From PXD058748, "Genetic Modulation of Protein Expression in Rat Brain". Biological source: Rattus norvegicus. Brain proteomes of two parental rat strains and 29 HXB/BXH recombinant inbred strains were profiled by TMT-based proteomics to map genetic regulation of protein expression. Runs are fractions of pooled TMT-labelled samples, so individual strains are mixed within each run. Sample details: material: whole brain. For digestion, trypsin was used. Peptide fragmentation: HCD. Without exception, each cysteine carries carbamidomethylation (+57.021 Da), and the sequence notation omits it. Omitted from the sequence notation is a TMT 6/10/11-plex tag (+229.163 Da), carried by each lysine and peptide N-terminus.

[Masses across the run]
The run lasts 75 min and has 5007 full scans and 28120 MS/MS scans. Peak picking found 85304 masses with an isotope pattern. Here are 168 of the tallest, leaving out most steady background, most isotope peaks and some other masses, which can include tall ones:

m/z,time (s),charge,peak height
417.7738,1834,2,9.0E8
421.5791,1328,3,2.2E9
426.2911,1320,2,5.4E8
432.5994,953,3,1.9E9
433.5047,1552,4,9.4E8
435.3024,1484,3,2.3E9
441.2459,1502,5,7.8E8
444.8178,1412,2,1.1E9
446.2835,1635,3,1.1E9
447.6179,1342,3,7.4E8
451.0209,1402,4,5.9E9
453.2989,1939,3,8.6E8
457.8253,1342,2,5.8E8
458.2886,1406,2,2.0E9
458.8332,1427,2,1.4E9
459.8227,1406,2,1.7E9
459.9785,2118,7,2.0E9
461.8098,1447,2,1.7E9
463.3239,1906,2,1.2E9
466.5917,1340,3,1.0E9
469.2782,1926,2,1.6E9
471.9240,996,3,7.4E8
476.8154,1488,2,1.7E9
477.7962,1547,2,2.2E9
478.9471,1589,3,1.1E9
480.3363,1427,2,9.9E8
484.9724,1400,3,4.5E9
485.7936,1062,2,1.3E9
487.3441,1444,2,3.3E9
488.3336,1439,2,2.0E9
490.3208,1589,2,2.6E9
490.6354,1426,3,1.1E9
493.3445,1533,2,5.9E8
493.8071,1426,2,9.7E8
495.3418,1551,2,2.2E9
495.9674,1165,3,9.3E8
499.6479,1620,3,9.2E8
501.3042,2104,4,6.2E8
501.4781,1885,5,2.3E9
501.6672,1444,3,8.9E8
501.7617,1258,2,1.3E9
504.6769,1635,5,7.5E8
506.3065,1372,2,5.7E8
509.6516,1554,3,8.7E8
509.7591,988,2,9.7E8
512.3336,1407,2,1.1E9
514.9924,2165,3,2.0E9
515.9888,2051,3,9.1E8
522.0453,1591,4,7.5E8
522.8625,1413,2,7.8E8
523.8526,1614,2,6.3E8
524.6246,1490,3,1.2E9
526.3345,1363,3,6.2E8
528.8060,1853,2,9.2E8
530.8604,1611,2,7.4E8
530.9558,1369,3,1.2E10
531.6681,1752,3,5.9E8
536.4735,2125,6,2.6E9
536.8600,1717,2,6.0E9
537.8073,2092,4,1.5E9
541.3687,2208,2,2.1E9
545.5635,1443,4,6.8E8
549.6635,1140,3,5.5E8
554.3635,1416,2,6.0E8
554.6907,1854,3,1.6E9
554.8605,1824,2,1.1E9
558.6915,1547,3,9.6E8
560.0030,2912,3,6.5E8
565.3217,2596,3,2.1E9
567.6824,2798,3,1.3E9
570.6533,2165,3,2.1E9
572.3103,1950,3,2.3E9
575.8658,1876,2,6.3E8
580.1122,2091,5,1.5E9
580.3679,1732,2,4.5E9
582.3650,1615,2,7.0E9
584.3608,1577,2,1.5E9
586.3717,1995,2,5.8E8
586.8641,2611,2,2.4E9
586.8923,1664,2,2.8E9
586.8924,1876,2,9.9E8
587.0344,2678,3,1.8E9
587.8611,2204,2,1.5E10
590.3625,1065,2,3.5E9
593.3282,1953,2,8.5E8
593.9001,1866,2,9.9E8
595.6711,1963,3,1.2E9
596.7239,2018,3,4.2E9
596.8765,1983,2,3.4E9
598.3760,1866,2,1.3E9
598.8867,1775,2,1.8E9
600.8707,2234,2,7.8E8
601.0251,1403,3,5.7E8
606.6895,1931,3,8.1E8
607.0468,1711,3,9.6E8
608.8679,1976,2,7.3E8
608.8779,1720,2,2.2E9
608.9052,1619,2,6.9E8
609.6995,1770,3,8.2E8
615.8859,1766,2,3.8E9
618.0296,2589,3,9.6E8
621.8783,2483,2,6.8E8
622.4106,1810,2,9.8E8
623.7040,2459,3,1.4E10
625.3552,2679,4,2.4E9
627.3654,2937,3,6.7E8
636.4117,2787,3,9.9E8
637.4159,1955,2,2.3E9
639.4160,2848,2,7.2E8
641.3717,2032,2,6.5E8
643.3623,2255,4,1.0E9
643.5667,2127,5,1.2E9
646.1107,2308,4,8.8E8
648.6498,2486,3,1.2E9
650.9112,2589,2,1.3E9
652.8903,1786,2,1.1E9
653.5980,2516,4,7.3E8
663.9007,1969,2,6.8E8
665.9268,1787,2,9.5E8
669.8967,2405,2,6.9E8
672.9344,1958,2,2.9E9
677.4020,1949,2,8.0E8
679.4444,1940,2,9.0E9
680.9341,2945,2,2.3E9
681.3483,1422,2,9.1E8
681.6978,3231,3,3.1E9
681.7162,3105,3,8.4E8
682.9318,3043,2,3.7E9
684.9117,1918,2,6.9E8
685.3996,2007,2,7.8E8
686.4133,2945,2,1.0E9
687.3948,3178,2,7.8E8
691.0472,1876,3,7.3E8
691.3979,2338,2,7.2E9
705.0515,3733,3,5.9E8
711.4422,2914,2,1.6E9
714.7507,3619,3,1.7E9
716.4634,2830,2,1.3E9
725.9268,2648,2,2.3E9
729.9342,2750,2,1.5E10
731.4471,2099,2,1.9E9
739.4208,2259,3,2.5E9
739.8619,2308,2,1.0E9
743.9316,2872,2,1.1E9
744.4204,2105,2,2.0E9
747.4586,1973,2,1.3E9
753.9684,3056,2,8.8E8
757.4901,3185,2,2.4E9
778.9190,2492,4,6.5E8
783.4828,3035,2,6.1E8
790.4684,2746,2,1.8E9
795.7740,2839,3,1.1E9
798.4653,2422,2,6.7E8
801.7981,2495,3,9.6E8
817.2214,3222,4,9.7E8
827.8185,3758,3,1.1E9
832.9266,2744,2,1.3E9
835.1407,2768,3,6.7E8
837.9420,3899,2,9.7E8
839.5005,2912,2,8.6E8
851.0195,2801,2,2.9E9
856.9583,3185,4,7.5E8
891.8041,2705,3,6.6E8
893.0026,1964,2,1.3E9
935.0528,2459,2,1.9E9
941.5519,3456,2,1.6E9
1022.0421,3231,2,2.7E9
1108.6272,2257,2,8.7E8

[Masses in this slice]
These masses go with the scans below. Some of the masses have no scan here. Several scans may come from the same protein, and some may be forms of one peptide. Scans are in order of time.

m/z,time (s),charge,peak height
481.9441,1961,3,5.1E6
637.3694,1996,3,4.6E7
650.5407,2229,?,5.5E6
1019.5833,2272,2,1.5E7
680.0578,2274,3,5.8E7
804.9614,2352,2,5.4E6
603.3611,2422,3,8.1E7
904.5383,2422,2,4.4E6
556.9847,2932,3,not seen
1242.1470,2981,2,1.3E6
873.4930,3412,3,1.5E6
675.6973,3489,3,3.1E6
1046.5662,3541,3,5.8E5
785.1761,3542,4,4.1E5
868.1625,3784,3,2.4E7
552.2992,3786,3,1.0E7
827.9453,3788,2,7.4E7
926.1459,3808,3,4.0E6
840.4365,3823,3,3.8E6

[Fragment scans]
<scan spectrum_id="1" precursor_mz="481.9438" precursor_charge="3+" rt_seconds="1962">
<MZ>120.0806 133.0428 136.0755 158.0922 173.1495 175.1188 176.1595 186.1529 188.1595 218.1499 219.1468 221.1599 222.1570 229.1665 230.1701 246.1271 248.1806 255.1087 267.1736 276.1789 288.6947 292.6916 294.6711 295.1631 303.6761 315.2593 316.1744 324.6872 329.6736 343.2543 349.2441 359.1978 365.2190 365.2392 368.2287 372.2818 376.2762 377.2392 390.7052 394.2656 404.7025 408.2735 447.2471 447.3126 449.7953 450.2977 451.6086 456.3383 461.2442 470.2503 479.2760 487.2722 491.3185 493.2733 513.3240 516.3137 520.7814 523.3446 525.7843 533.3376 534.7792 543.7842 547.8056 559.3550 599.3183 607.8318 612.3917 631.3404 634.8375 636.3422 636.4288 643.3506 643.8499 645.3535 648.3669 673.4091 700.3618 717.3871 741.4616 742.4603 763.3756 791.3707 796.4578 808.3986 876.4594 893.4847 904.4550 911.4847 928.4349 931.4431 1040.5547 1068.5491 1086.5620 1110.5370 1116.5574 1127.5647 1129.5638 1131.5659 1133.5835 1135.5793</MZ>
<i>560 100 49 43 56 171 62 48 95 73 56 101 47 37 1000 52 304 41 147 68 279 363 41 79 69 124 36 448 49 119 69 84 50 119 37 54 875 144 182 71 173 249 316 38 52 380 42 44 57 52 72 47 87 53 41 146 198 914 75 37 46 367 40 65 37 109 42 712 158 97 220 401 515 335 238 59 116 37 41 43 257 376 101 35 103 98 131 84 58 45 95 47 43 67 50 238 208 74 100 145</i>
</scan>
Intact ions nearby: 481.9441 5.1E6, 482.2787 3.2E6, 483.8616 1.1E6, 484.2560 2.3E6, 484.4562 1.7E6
Interpretation: FRDCLFK
Confidence: confident, 99%
Source protein: Inositol 1,4,5-trisphosphate-gated calcium channel ITPR1 (Itpr1, P29994) (or a close relative)
Fragment annotation: 376.2762 = y1+ +K; 523.3446 = y2+ +F; 636.4288 = y3+ +L; 796.4578 = y4+ +C; 911.4847 = y5+ +D; 377.2392 = b1+ +F; 533.3376 = b2+ +R; 267.1736 = b2++; 648.3669 = b3+ +D; 324.6872 = b3++; 808.3986 = b4+ +C; 404.7025 = b4++; 461.2442 = b5++ +L; 1068.5491 = b6+ +F; 534.7792 = b6++; 525.7843 = y6-NH3++; 516.3137 = b2-NH3+; 631.3404 = b3-NH3+; 316.1744 = b3-NH3++; 791.3707 = b4-NH3+; 904.4550 = b5-NH3+; 349.2441 = a1+; 1040.5547 = a6+; 120.0806 = immonium F; 133.0428 = immonium C(cam); 230.1701 = intact tag

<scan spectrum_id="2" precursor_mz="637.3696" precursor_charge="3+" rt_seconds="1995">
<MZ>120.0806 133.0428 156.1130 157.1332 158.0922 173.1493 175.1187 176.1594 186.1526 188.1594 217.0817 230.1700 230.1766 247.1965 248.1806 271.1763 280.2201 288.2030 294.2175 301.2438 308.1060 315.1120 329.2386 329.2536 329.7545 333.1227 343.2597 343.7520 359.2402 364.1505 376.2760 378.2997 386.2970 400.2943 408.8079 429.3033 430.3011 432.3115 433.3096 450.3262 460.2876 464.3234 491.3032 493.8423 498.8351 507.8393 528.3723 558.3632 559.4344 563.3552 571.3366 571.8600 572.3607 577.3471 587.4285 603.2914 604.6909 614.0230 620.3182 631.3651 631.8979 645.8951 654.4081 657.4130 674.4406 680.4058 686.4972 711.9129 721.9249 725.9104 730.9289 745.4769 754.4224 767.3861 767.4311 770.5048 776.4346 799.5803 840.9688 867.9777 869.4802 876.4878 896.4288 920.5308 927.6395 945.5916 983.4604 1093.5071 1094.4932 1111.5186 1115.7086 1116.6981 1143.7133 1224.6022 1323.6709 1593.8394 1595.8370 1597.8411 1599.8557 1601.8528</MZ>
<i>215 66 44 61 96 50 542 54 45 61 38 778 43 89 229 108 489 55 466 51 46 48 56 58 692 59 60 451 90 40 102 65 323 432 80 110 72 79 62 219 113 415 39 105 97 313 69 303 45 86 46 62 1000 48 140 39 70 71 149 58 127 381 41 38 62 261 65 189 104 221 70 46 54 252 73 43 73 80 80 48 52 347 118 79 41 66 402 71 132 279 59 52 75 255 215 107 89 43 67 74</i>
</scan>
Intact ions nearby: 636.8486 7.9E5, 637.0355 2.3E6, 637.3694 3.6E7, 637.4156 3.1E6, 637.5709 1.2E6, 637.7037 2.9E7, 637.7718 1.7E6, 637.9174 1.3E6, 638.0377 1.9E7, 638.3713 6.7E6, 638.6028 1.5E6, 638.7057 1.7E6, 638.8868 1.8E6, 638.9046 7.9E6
Interpretation: KVLQSEFCTAIR
Confidence: confident, 99%
Source protein: Protein lin-7 homolog A (Lin7a, Q9Z250)
Fragment annotation: 175.1187 = y1+ +R; 288.2030 = y2+ +I; 359.2402 = y3+ +A; 460.2876 = y4+ +T; 620.3182 = y5+ +C; 767.3861 = y6+ +F; 896.4288 = y7+ +E; 983.4604 = y8+ +S; 1111.5186 = y9+ +Q; 1224.6022 = y10+ +L; 1323.6709 = y11+ +V; 587.4285 = b1+ +K; 294.2175 = b1++; 686.4972 = b2+ +V; 343.7520 = b2++; 799.5803 = b3+ +L; 400.2943 = b3++; 927.6395 = b4+ +Q; 464.3234 = b4++; 507.8393 = b5++ +S; 1143.7133 = b6+ +E; 572.3607 = b6++; 645.8951 = b7++ +F; 725.9104 = b8++ +C; 776.4346 = b9++ +T; 158.0922 = y1-NH3+; 271.1763 = y2-NH3+; 603.2914 = y5-NH3+; 1093.5071 = y9-H2O+; 1094.4932 = y9-NH3+; 498.8351 = b5-H2O++; 563.3552 = b6-H2O++; 767.4311 = b9-H2O++; 559.4344 = a1+; 631.3651 = p-H2O+++; 217.0817 = internal SE; 308.1060 = internal FC; 315.1120 = internal CTA-H2O; 333.1227 = internal CTA; 364.1505 = internal SEF; 120.0806 = immonium F; 133.0428 = immonium C(cam); 230.1700 = intact tag
Apparently also in the isolation window: VTVAGLAGK, 2+, precursor 637.42. Ions: 376.2760 = y1+; 657.4130 = b5+; 674.4406 = y5+; 745.4769 = y6+; 945.5916 = y8+

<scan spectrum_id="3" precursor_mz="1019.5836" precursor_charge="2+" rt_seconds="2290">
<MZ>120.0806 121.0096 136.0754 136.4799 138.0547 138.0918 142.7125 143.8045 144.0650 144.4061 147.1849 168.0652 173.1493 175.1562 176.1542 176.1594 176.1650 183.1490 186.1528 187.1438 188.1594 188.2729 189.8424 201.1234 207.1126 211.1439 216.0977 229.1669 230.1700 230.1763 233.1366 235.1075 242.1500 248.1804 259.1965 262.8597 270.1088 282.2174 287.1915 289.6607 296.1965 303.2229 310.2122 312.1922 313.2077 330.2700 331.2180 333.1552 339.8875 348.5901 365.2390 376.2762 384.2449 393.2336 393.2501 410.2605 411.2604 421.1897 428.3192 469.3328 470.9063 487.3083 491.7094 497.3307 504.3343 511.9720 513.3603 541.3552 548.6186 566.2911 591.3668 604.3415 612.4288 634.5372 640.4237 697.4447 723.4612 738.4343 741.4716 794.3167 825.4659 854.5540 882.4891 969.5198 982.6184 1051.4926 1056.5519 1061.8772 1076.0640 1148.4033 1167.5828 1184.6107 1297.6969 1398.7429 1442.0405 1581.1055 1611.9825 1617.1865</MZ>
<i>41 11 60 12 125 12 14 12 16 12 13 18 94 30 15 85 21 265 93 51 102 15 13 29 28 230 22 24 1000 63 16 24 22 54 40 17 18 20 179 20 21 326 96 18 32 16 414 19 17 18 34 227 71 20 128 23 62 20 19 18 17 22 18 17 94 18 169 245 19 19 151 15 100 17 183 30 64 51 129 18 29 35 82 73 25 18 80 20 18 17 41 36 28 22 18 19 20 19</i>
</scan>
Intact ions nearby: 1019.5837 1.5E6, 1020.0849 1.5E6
Interpretation: TPLVTIQSSGSFSQK
Confidence: confident, 99%
Source protein: Murinoglobulin-1 (Mug1, Q03626)
Fragment annotation: 376.2762 = y1+ +K; 504.3343 = y2+ +Q; 591.3668 = y3+ +S; 738.4343 = y4+ +F; 825.4659 = y5+ +S; 882.4891 = y6+ +G; 969.5198 = y7+ +S; 1056.5519 = y8+ +S; 1184.6107 = y9+ +Q; 1297.6969 = y10+ +I; 1398.7429 = y11+ +T; 331.2180 = b1+ +T; 541.3552 = b3+ +PL; 640.4237 = b4+ +V; 741.4716 = b5+ +T; 854.5540 = b6+ +I; 982.6184 = b7+ +Q; 487.3083 = y2-NH3+; 1167.5828 = y9-NH3+; 410.2605 = b2-H2O+; 723.4612 = b5-H2O+; 303.2229 = a1+; 513.3603 = a3+; 612.4288 = a4+; 310.2122 = internal PLV; 411.2604 = internal PLVT; 120.0806 = immonium F; 230.1700 = intact tag

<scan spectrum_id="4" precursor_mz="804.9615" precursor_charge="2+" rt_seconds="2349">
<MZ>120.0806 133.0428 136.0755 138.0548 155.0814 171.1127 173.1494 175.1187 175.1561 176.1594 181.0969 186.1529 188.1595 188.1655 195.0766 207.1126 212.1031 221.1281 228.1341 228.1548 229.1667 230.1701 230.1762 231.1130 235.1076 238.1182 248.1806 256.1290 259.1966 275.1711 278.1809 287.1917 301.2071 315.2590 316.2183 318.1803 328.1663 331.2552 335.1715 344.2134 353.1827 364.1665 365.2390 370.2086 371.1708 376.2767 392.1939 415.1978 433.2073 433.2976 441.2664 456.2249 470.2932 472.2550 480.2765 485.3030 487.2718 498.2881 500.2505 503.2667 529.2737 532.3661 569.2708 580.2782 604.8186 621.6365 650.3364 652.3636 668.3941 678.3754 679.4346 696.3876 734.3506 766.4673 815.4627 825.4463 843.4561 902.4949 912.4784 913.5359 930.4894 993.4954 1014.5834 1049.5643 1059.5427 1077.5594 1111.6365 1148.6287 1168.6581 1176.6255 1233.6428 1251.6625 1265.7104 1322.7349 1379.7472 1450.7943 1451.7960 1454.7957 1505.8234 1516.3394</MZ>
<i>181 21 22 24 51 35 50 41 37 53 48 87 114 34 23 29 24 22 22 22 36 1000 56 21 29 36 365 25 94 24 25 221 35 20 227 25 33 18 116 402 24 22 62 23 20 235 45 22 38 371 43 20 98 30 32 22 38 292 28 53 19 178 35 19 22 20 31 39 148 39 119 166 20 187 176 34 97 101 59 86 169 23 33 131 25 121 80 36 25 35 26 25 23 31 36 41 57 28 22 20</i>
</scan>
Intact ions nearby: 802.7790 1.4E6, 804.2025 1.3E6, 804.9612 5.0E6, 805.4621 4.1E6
Interpretation: GGPGPTFSFVGK
Confidence: confident, 99%
Source protein: RCG51149 (Trir, A6IY38)
Fragment annotation: 376.2767 = y1+ +K; 433.2976 = y2+ +G; 532.3661 = y3+ +V; 679.4346 = y4+ +F; 766.4673 = y5+ +S; 913.5359 = y6+ +F; 1014.5834 = y7+ +T; 1111.6365 = y8+ +P; 1168.6581 = y9+ +G; 1265.7104 = y10+ +P; 1322.7349 = y11+ +G; 287.1917 = b1+ +G; 344.2134 = b2+ +G; 441.2664 = b3+ +P; 498.2881 = b4+ +G; 696.3876 = b6+ +PT; 843.4561 = b7+ +F; 930.4894 = b8+ +S; 1077.5594 = b9+ +F; 1176.6255 = b10+ +V; 1233.6428 = b11+ +G; 480.2765 = b4-H2O+; 678.3754 = b6-H2O+; 825.4463 = b7-H2O+; 912.4784 = b8-H2O+; 1059.5427 = b9-H2O+; 259.1966 = a1+; 316.2183 = a2+; 470.2932 = a4+; 668.3941 = a6+; 815.4627 = a7+; 902.4949 = a8+; 1049.5643 = a9+; 1148.6287 = a10+; 155.0814 = internal GP; 207.1126 = internal FS-CO; 212.1031 = internal GPG; 235.1076 = internal FS; 238.1182 = internal GPT-H2O; 256.1290 = internal GPT; 353.1827 = internal PGPT; 433.2073 = internal PTFS; 500.2505 = internal PGPTF; 580.2782 = internal PTFSF; 120.0806 = immonium F; 230.1701 = intact tag

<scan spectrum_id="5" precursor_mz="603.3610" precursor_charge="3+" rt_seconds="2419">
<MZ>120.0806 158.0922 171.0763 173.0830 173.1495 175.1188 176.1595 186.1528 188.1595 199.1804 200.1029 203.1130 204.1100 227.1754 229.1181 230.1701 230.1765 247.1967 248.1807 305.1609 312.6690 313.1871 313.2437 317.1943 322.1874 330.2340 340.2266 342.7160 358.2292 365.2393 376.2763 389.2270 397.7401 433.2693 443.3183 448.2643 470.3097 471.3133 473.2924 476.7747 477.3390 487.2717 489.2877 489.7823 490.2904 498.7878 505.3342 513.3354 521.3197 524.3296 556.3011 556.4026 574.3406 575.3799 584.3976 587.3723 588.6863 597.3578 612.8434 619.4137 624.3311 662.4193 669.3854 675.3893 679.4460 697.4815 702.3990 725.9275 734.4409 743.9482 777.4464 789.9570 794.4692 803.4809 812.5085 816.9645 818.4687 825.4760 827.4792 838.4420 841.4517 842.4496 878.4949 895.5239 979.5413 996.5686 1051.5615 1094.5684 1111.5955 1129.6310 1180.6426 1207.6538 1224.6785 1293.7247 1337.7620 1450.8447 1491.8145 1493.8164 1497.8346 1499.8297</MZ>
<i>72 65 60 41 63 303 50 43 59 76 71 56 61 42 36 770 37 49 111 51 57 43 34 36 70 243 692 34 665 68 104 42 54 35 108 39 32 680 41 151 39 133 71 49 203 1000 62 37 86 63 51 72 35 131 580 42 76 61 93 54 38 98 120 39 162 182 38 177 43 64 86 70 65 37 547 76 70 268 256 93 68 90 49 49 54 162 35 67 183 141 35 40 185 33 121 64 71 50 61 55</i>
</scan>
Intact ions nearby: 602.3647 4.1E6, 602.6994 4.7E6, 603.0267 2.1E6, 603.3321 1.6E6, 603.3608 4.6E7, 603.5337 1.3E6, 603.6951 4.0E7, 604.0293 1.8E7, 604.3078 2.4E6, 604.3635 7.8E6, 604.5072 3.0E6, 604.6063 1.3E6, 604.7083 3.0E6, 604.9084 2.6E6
Interpretation: QLLLDTTDKFR
Confidence: confident, 99%
Source protein: Spectrin beta chain, non-erythrocytic 2 (Sptbn2, Q9QWN8)
Fragment annotation: 175.1188 = y1+ +R; 322.1874 = y2+ +F; 679.4460 = y3+ +K; 340.2266 = y3++; 794.4692 = y4+ +D; 397.7401 = y4++; 895.5239 = y5+ +T; 448.2643 = y5++; 996.5686 = y6+ +T; 498.7878 = y6++; 1111.5955 = y7+ +D; 556.3011 = y7++; 1224.6785 = y8+ +L; 612.8434 = y8++; 1337.7620 = y9+ +L; 669.3854 = y9++; 1450.8447 = y10+ +L; 725.9275 = y10++; 358.2292 = b1+ +Q; 471.3133 = b2+ +L; 584.3976 = b3+ +L; 697.4815 = b4+ +L; 812.5085 = b5+ +D; 1129.6310 = b8+ +TTD; 743.9482 = b9++ +K; 158.0922 = y1-NH3+; 305.1609 = y2-NH3+; 662.4193 = y3-NH3+; 777.4464 = y4-NH3+; 389.2270 = y4-NH3++; 878.4949 = y5-NH3+; 979.5413 = y6-NH3+; 489.7823 = y6-H2O++; 1094.5684 = y7-NH3+; 1207.6538 = y8-NH3+; 330.2340 = a1+; 443.3183 = a2+; 556.4026 = a3+; 597.3578 = p-H2O+++; 199.1804 = internal LL-CO; 227.1754 = internal LL; 229.1181 = internal LD; 473.2924 = internal DK; 477.3390 = internal KF-CO; 505.3342 = internal KF; 574.3406 = internal TDK; 675.3893 = internal TTDK; 120.0806 = immonium F; 230.1701 = intact tag

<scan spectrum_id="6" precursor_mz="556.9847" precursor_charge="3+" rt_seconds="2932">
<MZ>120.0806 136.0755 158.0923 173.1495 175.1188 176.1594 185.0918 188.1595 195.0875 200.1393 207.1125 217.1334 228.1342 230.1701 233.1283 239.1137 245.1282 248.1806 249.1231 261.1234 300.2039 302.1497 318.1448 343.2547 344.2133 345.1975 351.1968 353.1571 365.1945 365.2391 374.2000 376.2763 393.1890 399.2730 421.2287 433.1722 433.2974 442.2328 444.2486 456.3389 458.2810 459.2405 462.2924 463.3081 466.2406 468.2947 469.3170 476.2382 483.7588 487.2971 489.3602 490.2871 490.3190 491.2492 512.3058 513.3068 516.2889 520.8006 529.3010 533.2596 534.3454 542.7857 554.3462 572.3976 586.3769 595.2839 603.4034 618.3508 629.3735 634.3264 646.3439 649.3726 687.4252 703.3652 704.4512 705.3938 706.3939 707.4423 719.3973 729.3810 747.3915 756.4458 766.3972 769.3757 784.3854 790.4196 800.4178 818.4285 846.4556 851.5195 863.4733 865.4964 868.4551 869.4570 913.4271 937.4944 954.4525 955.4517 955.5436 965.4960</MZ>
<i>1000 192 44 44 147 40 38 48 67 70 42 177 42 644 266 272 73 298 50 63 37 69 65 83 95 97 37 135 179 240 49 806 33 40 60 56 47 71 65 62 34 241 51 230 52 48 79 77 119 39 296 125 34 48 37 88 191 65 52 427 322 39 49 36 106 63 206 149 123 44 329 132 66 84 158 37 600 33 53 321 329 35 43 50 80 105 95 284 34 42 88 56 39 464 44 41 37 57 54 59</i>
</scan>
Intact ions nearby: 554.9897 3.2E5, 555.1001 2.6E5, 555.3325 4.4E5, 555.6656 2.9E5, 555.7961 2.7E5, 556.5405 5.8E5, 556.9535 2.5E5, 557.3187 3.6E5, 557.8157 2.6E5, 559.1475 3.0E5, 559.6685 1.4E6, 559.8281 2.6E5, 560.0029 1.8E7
Interpretation: DMGLTAFTNLK
Confidence: confident, 99%
Source protein: Murinoglobulin-1 (Mug1, Q03626) (or a close relative)
Fragment annotation: 376.2763 = y1+ +K; 489.3602 = y2+ +L; 603.4034 = y3+ +N; 704.4512 = y4+ +T; 851.5195 = y5+ +F; 512.3058 = y7++ +TA; 345.1975 = b1+ +D; 476.2382 = b2+ +M; 533.2596 = b3+ +G; 646.3439 = b4+ +L; 747.3915 = b5+ +T; 818.4285 = b6+ +A; 965.4960 = b7+ +F; 586.3769 = y3-NH3+; 687.4252 = y4-NH3+; 344.2133 = y4-NH3++; 729.3810 = b5-H2O+; 800.4178 = b6-H2O+; 618.3508 = a4+; 719.3973 = a5+; 120.0806 = immonium F; 230.1701 = intact tag

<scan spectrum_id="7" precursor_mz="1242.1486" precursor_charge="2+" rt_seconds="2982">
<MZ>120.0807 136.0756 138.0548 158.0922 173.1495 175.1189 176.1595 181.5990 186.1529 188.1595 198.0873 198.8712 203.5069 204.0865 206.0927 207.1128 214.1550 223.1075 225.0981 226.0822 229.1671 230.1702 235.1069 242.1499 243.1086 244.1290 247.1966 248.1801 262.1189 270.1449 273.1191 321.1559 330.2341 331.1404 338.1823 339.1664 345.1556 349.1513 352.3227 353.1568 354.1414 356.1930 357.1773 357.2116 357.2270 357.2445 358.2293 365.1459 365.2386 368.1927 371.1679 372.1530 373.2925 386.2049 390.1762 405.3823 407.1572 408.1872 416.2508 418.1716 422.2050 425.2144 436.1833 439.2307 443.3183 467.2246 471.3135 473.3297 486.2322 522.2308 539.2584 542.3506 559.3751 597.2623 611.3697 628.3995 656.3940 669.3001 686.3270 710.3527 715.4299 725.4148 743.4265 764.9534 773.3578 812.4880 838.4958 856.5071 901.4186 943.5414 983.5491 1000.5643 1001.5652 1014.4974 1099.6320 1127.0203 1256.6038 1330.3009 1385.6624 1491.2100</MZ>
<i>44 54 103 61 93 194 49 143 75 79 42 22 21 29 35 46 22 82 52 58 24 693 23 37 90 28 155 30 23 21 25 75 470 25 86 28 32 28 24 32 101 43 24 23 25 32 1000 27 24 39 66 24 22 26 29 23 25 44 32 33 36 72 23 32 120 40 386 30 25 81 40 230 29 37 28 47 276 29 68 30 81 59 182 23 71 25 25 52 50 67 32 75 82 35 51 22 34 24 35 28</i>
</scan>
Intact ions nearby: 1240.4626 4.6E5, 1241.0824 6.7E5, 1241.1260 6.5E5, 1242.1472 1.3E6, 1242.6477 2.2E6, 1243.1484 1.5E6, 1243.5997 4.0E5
Interpretation: QLANSLSGVQNQLQSFNSYR
Confidence: confident, 99%
Source protein: Spectrin beta chain, non-erythrocytic 2 (Sptbn2, Q9QWN8)
Fragment annotation: 175.1189 = y1+ +R; 338.1823 = y2+ +Y; 425.2144 = y3+ +S; 539.2584 = y4+ +N; 686.3270 = y5+ +F; 773.3578 = y6+ +S; 901.4186 = y7+ +Q; 1014.4974 = y8+ +L; 1256.6038 = y10+ +NQ; 358.2293 = b1+ +Q; 471.3135 = b2+ +L; 542.3506 = b3+ +A; 656.3940 = b4+ +N; 743.4265 = b5+ +S; 856.5071 = b6+ +L; 943.5414 = b7+ +S; 1000.5643 = b8+ +G; 1099.6320 = b9+ +V; 158.0922 = y1-NH3+; 321.1559 = y2-NH3+; 408.1872 = y3-NH3+; 522.2308 = y4-NH3+; 669.3001 = y5-NH3+; 725.4148 = b5-H2O+; 838.4958 = b6-H2O+; 330.2341 = a1+; 443.3183 = a2+; 628.3995 = a4+; 715.4299 = a5+; 207.1128 = internal SF-CO; 214.1550 = internal QL-CO; 235.1069 = internal SF; 242.1499 = internal QL; 243.1086 = internal QN; 244.1290 = internal SGV; 262.1189 = internal FN; 273.1191 = internal ANS; 331.1404 = internal SFN-H2O; 349.1513 = internal SFN; 356.1930 = internal NQL; 357.2116 = internal LSGV; 365.1459 = internal NSY; 371.1679 = internal QNQ; 386.2049 = internal LANS; 436.1833 = internal SFNS; 120.0807 = immonium F; 136.0756 = immonium Y; 230.1702 = intact tag; 1001.5652 = b8+ iso1

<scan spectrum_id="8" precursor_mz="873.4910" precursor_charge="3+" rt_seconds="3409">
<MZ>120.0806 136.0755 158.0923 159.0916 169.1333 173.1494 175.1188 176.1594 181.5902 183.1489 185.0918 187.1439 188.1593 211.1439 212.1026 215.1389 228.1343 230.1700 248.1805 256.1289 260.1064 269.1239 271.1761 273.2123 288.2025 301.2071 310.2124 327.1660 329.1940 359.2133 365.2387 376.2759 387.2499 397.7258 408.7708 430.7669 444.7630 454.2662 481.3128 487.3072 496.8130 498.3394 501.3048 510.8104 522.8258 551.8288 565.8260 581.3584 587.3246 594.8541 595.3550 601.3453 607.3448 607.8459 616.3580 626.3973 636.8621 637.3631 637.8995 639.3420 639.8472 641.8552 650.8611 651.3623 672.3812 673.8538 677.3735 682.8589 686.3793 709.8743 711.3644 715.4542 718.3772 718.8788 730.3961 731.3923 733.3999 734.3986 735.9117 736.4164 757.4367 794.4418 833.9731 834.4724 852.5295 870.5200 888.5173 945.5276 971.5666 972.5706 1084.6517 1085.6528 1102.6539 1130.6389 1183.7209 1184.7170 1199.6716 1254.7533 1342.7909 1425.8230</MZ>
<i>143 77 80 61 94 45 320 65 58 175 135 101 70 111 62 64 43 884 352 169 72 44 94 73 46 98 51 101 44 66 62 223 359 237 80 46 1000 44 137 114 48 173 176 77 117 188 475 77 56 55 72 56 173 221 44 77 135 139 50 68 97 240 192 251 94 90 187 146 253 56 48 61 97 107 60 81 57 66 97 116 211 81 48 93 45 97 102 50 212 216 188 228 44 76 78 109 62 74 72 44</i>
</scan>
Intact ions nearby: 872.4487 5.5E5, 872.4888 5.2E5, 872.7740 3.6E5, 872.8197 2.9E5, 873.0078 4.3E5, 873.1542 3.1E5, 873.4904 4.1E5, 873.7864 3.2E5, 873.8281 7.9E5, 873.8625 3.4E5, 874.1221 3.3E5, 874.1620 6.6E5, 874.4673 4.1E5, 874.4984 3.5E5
Interpretation: AKDDLEM[Oxidation]SAVITIMQPILR
Confidence: confident, 99%
Source protein: Inositol 1,4,5-trisphosphate-gated calcium channel ITPR1 (Itpr1, P29994)
Fragment annotation: 175.1188 = y1+ +R; 288.2025 = y2+ +L; 498.3394 = y4+ +PI; 626.3973 = y5+ +Q; 757.4367 = y6+ +M; 870.5200 = y7+ +I; 971.5666 = y8+ +T; 1084.6517 = y9+ +I; 1183.7209 = y10+ +V; 1254.7533 = y11+ +A; 301.2071 = b1+ +A; 387.2499 = b3++ +KD; 888.5173 = b4+ +D; 444.7630 = b4++; 501.3048 = b5++ +L; 1130.6389 = b6+ +E; 565.8260 = b6++; 639.3420 = b7++ +M[Oxidation]; 682.8589 = b8++ +S; 718.3772 = b9++ +A; 158.0923 = y1-NH3+; 271.1761 = y2-NH3+; 481.3128 = y4-NH3+; 735.9117 = y13-H2O++; 673.8538 = b8-H2O++; 273.2123 = a1+; 1102.6539 = a6+; 230.1700 = intact tag; 639.8472 = b7++ iso1; 718.8788 = b9++ iso1; 736.4164 = y13-H2O++ iso1; 972.5706 = y8+ iso1; 1085.6528 = y9+ iso1; 1184.7170 = y10+ iso1

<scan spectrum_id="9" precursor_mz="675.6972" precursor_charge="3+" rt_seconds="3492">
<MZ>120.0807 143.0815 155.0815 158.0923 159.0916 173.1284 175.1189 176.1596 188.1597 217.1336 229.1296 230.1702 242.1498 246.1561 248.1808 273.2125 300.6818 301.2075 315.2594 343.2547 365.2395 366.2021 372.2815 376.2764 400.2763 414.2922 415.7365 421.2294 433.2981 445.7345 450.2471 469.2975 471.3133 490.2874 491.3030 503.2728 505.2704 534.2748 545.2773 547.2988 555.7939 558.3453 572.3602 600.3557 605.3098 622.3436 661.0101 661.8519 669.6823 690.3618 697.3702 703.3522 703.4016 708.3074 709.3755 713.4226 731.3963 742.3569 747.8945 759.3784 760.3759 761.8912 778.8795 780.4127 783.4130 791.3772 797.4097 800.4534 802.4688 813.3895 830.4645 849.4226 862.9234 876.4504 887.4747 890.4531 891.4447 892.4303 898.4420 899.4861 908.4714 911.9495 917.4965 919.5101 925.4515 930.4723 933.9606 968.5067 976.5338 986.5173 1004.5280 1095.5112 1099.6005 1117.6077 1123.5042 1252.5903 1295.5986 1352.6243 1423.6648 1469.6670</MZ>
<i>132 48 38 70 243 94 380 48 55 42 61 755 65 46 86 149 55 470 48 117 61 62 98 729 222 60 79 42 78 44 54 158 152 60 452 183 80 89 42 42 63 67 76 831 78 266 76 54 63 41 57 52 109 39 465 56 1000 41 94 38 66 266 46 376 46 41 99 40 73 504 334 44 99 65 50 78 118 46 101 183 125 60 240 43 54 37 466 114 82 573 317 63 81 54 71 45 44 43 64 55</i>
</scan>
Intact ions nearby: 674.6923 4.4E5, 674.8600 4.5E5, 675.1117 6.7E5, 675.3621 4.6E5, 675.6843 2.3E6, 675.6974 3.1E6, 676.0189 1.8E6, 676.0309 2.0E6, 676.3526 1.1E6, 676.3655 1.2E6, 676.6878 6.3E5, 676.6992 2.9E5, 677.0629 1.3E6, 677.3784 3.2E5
Interpretation: LQEMVSSIQASMDK
Confidence: confident, 99%
Source protein: Deubiquitinating protein VCPIP1 (Vcpip1, Q8CF97)
Fragment annotation: 376.2764 = y1+ +K; 491.3030 = y2+ +D; 246.1561 = y2++; 622.3436 = y3+ +M; 709.3755 = y4+ +S; 780.4127 = y5+ +A; 908.4714 = y6+ +Q; 343.2547 = b1+ +L; 471.3133 = b2+ +Q; 600.3557 = b3+ +E; 731.3963 = b4+ +M; 830.4645 = b5+ +V; 917.4965 = b6+ +S; 1004.5280 = b7+ +S; 1117.6077 = b8+ +I; 890.4531 = y6-H2O+; 891.4447 = y6-NH3+; 445.7345 = y6-H2O++; 899.4861 = b6-H2O+; 986.5173 = b7-H2O+; 1099.6005 = b8-H2O+; 315.2594 = a1+; 572.3602 = a3+; 703.4016 = a4+; 802.4688 = a5+; 976.5338 = a7+; 242.1498 = internal IQ; 230.1702 = intact tag

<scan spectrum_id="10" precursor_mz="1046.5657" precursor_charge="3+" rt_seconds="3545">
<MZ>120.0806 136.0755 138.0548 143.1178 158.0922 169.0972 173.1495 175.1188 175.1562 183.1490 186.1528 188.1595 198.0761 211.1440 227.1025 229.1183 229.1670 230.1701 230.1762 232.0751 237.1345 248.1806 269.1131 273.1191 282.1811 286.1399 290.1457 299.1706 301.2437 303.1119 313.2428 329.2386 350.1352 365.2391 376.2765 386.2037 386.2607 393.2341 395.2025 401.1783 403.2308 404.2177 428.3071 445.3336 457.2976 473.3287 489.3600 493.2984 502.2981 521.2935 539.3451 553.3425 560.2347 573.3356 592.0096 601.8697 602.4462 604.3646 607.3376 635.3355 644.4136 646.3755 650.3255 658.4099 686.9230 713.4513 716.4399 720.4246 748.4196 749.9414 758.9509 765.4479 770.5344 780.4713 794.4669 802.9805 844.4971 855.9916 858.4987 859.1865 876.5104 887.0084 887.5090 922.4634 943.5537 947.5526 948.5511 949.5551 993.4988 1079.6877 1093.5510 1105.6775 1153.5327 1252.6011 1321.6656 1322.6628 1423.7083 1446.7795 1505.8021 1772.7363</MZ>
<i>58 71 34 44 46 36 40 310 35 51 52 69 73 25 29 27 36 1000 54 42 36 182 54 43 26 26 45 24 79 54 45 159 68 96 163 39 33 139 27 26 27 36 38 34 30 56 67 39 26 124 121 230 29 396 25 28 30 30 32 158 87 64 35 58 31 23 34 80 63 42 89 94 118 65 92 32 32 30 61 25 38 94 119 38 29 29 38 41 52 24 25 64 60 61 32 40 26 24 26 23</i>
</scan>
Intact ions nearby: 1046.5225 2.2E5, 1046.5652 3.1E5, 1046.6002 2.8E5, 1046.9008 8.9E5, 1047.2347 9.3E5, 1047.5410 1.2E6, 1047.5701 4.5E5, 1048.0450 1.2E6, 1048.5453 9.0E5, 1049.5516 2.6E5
Interpretation: YQNLKPIGSGAQGIVCAAYDAVLDR
Confidence: confident, 99%
Source protein: Mitogen-activated protein kinase 10 (Mapk10, P49187)
Fragment annotation: 175.1188 = y1+ +R; 290.1457 = y2+ +D; 403.2308 = y3+ +L; 502.2981 = y4+ +V; 573.3356 = y5+ +A; 922.4634 = y8+ +AYD; 993.4988 = y9+ +A; 1153.5327 = y10+ +C; 1252.6011 = y11+ +V; 393.2341 = b1+ +Y; 521.2935 = b2+ +Q; 635.3355 = b3+ +N; 748.4196 = b4+ +L; 1105.6775 = b5+ +K; 553.3425 = b5++; 601.8697 = b6++ +P; 658.4099 = b7++ +I; 686.9230 = b8++ +G; 758.9509 = b10++ +SG; 794.4669 = b11++ +A; 858.4987 = b12++ +Q; 887.0084 = b13++ +G; 943.5537 = b14++ +I; 158.0922 = y1-NH3+; 273.1191 = y2-NH3+; 386.2037 = y3-NH3+; 749.9414 = b10-H2O++; 365.2391 = a1+; 493.2984 = a2+; 607.3376 = a3+; 720.4246 = a4+; 286.1399 = internal DAV; 299.1706 = internal QGI; 303.1119 = internal CAA; 350.1352 = internal AYD; 713.4513 = internal QNLK; 136.0755 = immonium Y; 230.1701 = intact tag; 887.5090 = b13++ iso1

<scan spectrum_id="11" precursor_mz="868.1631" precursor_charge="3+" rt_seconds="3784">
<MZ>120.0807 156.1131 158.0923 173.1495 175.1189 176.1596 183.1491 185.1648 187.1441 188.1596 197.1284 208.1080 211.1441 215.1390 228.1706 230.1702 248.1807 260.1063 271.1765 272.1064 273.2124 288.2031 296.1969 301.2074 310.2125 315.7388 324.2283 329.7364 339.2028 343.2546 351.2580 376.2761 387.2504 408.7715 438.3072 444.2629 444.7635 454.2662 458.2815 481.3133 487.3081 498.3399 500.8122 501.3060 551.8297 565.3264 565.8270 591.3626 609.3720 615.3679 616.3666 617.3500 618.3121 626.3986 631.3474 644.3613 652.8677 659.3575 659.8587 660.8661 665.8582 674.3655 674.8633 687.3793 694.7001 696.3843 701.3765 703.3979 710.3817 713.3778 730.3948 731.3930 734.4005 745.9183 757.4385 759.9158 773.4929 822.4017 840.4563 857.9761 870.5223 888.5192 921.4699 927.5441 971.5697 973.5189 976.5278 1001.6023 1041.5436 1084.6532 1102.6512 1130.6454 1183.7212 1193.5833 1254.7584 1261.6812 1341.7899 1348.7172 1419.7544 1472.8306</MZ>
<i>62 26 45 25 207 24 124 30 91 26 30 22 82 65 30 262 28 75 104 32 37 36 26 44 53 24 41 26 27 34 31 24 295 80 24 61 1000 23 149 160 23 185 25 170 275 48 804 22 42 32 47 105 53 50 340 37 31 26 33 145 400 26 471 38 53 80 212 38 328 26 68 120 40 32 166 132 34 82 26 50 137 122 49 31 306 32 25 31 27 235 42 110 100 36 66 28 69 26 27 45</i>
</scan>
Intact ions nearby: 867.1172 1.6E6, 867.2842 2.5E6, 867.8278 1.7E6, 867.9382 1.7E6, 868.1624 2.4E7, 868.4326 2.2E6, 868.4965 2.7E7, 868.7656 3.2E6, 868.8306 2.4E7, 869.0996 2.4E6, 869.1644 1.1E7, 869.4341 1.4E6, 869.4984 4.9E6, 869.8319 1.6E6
Relative to scan 8, the neutral mass is about 15.98 Da lighter. The peaks in common include scan 8's y4+, y5+, y6+, y7+, y8+, y9+, y10+ and y11+. Shifted by that mass, divided by the ion's charge: that scan's b7++ to 631.3474, b8++ to 674.8633, b9++ to 710.3817.
Interpretation: AKDDLEMSAVITIMQPILR
Confidence: confident, 99%
Source protein: Inositol 1,4,5-trisphosphate-gated calcium channel ITPR1 (Itpr1, P29994)
Fragment annotation: 175.1189 = y1+ +R; 288.2031 = y2+ +L; 498.3399 = y4+ +PI; 626.3986 = y5+ +Q; 757.4385 = y6+ +M; 870.5223 = y7+ +I; 971.5697 = y8+ +T; 1084.6532 = y9+ +I; 1183.7212 = y10+ +V; 1254.7584 = y11+ +A; 1341.7899 = y12+ +S; 1472.8306 = y13+ +M; 857.9761 = y15++ +LE; 301.2074 = b1+ +A; 329.7364 = b2++ +K; 773.4929 = b3+ +D; 387.2504 = b3++; 888.5192 = b4+ +D; 444.7635 = b4++; 1001.6023 = b5+ +L; 501.3060 = b5++; 1130.6454 = b6+ +E; 565.8270 = b6++; 1261.6812 = b7+ +M; 631.3474 = b7++; 1348.7172 = b8+ +S; 674.8633 = b8++; 1419.7544 = b9+ +A; 710.3817 = b9++; 759.9158 = b10++ +V; 158.0923 = y1-NH3+; 271.1765 = y2-NH3+; 481.3133 = y4-NH3+; 609.3720 = y5-NH3+; 665.8582 = b8-H2O++; 701.3765 = b9-H2O++; 273.2124 = a1+; 1102.6512 = a6+; 183.1491 = internal PI-CO; 187.1441 = internal IT-CO; 197.1284 = internal IT-H2O; 211.1441 = internal PI; 215.1390 = internal IT; 260.1063 = internal MQ; 324.2283 = internal PIL; 339.2028 = internal QPI; 230.1702 = intact tag

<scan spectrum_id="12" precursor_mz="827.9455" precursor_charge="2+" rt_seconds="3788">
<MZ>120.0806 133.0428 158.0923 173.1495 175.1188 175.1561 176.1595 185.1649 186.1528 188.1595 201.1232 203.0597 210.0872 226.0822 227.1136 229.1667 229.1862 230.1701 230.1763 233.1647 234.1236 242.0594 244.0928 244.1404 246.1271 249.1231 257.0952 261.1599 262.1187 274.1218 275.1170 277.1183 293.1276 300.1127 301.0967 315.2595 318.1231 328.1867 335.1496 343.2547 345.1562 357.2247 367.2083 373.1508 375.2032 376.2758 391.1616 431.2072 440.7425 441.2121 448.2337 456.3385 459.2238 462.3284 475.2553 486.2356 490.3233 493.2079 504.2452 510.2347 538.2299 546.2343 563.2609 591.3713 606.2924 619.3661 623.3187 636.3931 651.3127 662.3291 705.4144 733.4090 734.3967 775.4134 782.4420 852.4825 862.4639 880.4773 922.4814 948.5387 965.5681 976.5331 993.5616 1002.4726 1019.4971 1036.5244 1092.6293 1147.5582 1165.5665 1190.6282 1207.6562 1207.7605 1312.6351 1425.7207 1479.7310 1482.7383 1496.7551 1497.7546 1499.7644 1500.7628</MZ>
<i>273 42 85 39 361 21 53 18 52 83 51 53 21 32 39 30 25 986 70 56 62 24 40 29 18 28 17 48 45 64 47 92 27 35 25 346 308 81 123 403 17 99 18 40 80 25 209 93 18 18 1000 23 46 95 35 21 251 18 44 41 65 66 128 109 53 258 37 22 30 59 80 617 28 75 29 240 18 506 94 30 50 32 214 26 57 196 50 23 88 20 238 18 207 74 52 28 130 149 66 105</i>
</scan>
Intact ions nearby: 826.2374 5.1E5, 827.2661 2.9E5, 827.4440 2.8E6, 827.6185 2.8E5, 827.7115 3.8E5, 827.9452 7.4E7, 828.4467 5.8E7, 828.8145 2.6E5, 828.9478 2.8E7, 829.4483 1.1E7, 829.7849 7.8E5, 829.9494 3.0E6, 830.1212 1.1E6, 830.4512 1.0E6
Interpretation: LFENFLVDICR
Confidence: confident, 99%
Source protein: Inositol 1,4,5-trisphosphate-gated calcium channel ITPR1 (Itpr1, P29994)
Fragment annotation: 175.1188 = y1+ +R; 335.1496 = y2+ +C; 448.2337 = y3+ +I; 563.2609 = y4+ +D; 662.3291 = y5+ +V; 775.4134 = y6+ +L; 922.4814 = y7+ +F; 1036.5244 = y8+ +N; 1165.5665 = y9+ +E; 1312.6351 = y10+ +F; 343.2547 = b1+ +L; 490.3233 = b2+ +F; 619.3661 = b3+ +E; 733.4090 = b4+ +N; 880.4773 = b5+ +F; 993.5616 = b6+ +L; 1092.6293 = b7+ +V; 1207.6562 = b8+ +D; 158.0923 = y1-NH3+; 318.1231 = y2-NH3+; 431.2072 = y3-NH3+; 546.2343 = y4-NH3+; 1019.4971 = y8-NH3+; 1147.5582 = y9-H2O+; 862.4639 = b5-H2O+; 976.5331 = b6-NH3+; 1190.6282 = b8-NH3+; 315.2595 = a1+; 462.3284 = a2+; 591.3713 = a3+; 705.4144 = a4+; 852.4825 = a5+; 965.5681 = a6+; 226.0822 = internal EN-H2O; 233.1647 = internal FL-CO; 234.1236 = internal NF-CO; 244.0928 = internal EN; 246.1271 = internal IC-CO; 249.1231 = internal FE-CO; 261.1599 = internal FL; 262.1187 = internal NF; 274.1218 = internal IC; 277.1183 = internal FE; 328.1867 = internal LVD; 373.1508 = internal FEN-H2O; 375.2032 = internal NFL; 391.1616 = internal FEN; 475.2553 = internal FLVD; 504.2452 = internal ENFL; 538.2299 = internal FENF; 120.0806 = immonium F; 133.0428 = immonium C(cam); 230.1701 = intact tag

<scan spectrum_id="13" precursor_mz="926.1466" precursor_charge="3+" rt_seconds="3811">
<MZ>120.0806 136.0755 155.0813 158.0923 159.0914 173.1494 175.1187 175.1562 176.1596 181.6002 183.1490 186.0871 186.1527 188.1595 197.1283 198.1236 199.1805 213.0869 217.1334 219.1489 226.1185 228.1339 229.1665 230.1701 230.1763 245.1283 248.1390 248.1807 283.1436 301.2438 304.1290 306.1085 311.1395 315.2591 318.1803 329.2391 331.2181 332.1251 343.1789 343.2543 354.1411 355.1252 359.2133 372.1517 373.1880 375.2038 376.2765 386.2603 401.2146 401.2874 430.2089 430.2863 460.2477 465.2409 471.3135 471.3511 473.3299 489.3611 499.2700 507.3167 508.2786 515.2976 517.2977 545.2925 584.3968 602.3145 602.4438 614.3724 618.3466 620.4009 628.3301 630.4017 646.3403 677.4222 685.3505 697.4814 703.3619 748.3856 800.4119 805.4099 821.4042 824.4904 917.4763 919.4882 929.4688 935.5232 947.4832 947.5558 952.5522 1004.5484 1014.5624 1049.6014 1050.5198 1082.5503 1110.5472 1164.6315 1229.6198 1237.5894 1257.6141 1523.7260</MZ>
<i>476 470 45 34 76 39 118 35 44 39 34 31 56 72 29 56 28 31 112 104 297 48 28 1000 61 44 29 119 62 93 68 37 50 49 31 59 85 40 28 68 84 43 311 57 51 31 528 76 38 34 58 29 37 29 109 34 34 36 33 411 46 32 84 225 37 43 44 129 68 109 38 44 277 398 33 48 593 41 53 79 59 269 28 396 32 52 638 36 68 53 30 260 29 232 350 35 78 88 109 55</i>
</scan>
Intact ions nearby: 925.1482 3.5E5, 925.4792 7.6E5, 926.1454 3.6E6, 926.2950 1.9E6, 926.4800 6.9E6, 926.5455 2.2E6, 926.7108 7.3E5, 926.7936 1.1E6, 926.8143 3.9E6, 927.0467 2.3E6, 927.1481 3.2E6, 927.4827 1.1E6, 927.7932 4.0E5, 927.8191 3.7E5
Interpretation: EWTGPFYFVQGADPQFGLMK
Confidence: confident, 99%
Source protein: Serine/threonine-protein phosphatase CPPED1 (Cpped1, Q66H71)
Fragment annotation: 376.2765 = y1+ +K; 507.3167 = y2+ +M; 620.4009 = y3+ +L; 677.4222 = y4+ +G; 824.4904 = y5+ +F; 952.5522 = y6+ +Q; 1049.6014 = y7+ +P; 1164.6315 = y8+ +D; 359.2133 = b1+ +E; 545.2925 = b2+ +W; 646.3403 = b3+ +T; 703.3619 = b4+ +G; 800.4119 = b5+ +P; 947.4832 = b6+ +F; 1110.5472 = b7+ +Y; 1257.6141 = b8+ +F; 935.5232 = y6-NH3+; 628.3301 = b3-H2O+; 685.3505 = b4-H2O+; 929.4688 = b6-H2O+; 331.2181 = a1+; 517.2977 = a2+; 919.4882 = a6+; 1082.5503 = a7+; 1229.6198 = a8+; 155.0813 = internal GP; 158.0923 = internal QG-CO; 186.0871 = internal QG; 198.1236 = internal PQ-CO; 213.0869 = internal DP; 217.1334 = internal PF-CO; 226.1185 = internal PQ; 228.1339 = internal VQ; 245.1283 = internal PF; 283.1436 = internal FY-CO; 311.1395 = internal FY; 318.1803 = internal FGL; 372.1517 = internal QGAD; 373.1880 = internal PQF; 375.2038 = internal FVQ; 430.2089 = internal PQFG; 120.0806 = immonium F; 136.0755 = immonium Y; 159.0914 = immonium W; 230.1701 = intact tag

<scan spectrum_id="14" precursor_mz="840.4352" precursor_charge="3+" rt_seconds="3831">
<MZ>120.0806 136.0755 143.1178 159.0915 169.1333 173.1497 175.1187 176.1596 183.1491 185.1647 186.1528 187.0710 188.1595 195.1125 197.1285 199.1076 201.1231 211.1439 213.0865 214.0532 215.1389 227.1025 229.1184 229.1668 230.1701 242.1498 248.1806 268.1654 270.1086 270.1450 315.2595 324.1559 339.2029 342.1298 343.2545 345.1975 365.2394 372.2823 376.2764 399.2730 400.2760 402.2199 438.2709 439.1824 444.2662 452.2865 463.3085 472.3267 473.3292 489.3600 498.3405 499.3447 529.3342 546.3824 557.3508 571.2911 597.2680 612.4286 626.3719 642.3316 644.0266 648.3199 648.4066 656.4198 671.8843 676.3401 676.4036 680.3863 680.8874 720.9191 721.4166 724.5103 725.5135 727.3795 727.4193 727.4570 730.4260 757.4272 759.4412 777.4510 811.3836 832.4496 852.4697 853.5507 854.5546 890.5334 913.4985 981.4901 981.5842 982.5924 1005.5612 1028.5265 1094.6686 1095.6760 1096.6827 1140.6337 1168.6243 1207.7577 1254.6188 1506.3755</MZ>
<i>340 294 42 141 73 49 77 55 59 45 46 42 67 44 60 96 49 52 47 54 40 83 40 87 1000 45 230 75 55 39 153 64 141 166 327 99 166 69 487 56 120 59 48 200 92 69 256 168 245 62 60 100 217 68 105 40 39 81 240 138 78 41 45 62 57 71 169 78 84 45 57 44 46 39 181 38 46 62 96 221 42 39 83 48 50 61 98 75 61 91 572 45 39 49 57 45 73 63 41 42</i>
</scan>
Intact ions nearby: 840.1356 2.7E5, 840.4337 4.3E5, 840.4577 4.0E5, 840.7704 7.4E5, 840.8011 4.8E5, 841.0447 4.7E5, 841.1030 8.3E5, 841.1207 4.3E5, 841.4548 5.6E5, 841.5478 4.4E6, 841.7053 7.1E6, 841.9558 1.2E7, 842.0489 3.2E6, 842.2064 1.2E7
Interpretation: LWFTLDYPPEDWTYSK
Confidence: confident, 99%
Source protein: NADH-cytochrome b5 reductase 1 (Cyb5r1, Q5EB81)
Fragment annotation: 376.2764 = y1+ +K; 463.3085 = y2+ +S; 626.3719 = y3+ +Y; 727.4193 = y4+ +T; 913.4985 = y5+ +W; 1028.5265 = y6+ +D; 1254.6188 = y8+ +PE; 676.3401 = y9++ +P; 343.2545 = b1+ +L; 529.3342 = b2+ +W; 676.4036 = b3+ +F; 777.4510 = b4+ +T; 890.5334 = b5+ +L; 1005.5612 = b6+ +D; 1168.6243 = b7+ +Y; 759.4412 = b4-H2O+; 315.2595 = a1+; 648.4066 = a3+; 1140.6337 = a7+; 324.1559 = internal PPE; 342.1298 = internal PED; 439.1824 = internal PPED; 120.0806 = immonium F; 136.0755 = immonium Y; 159.0915 = immonium W; 230.1701 = intact tag

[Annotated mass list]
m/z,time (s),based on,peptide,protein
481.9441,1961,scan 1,FRDCLFK,Itpr1 (or a close relative)
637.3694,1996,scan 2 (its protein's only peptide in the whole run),KVLQSEFCTAIR,Lin7a (rests on one peptide)
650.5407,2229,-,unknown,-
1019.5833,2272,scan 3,TPLVTIQSSGSFSQK,Mug1
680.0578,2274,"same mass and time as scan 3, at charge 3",TPLVTIQSSGSFSQK,Mug1
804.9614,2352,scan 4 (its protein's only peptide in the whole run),GGPGPTFSFVGK,Trir (rests on one peptide)
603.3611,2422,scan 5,QLLLDTTDKFR,Sptbn2
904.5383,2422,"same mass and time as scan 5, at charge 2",QLLLDTTDKFR,Sptbn2
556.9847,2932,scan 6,DMGLTAFTNLK,Mug1 (or a close relative)
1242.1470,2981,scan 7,QLANSLSGVQNQLQSFNSYR,Sptbn2
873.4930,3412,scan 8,AKDDLEM[Oxidation]SAVITIMQPILR,Itpr1
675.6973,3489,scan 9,LQEMVSSIQASMDK,Vcpip1
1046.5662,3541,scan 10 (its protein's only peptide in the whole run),YQNLKPIGSGAQGIVCAAYDAVLDR,Mapk10 (rests on one peptide)
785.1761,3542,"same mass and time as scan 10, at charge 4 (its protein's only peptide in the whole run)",YQNLKPIGSGAQGIVCAAYDAVLDR,Mapk10 (rests on one peptide)
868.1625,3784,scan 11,AKDDLEMSAVITIMQPILR,Itpr1
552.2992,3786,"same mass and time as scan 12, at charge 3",LFENFLVDICR,Itpr1
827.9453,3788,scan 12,LFENFLVDICR,Itpr1
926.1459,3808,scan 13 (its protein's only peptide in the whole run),EWTGPFYFVQGADPQFGLMK,Cpped1 (rests on one peptide)
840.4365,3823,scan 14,LWFTLDYPPEDWTYSK,Cyb5r1

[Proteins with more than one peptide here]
- Scans 1, 8, 11 and 12: 3 peptides of Inositol 1,4,5-trisphosphate-gated calcium channel ITPR1 (Itpr1, P29994). These scans cover residues 53-59, 1450-1460 and 1953-1971 of its 2750 residues. 1 of the peptides could also come from a close relative.
- Scans 3 and 6: 2 peptides of Murinoglobulin-1 (Mug1, Q03626). These scans cover residues 672-682 and 1288-1302 of its 1487 residues. 1 of the peptides could also come from a close relative.
- Scans 5 and 7: 2 peptides of Spectrin beta chain, non-erythrocytic 2 (Sptbn2, Q9QWN8). These scans cover residues 332-351 and 1901-1911 of its 2388 residues.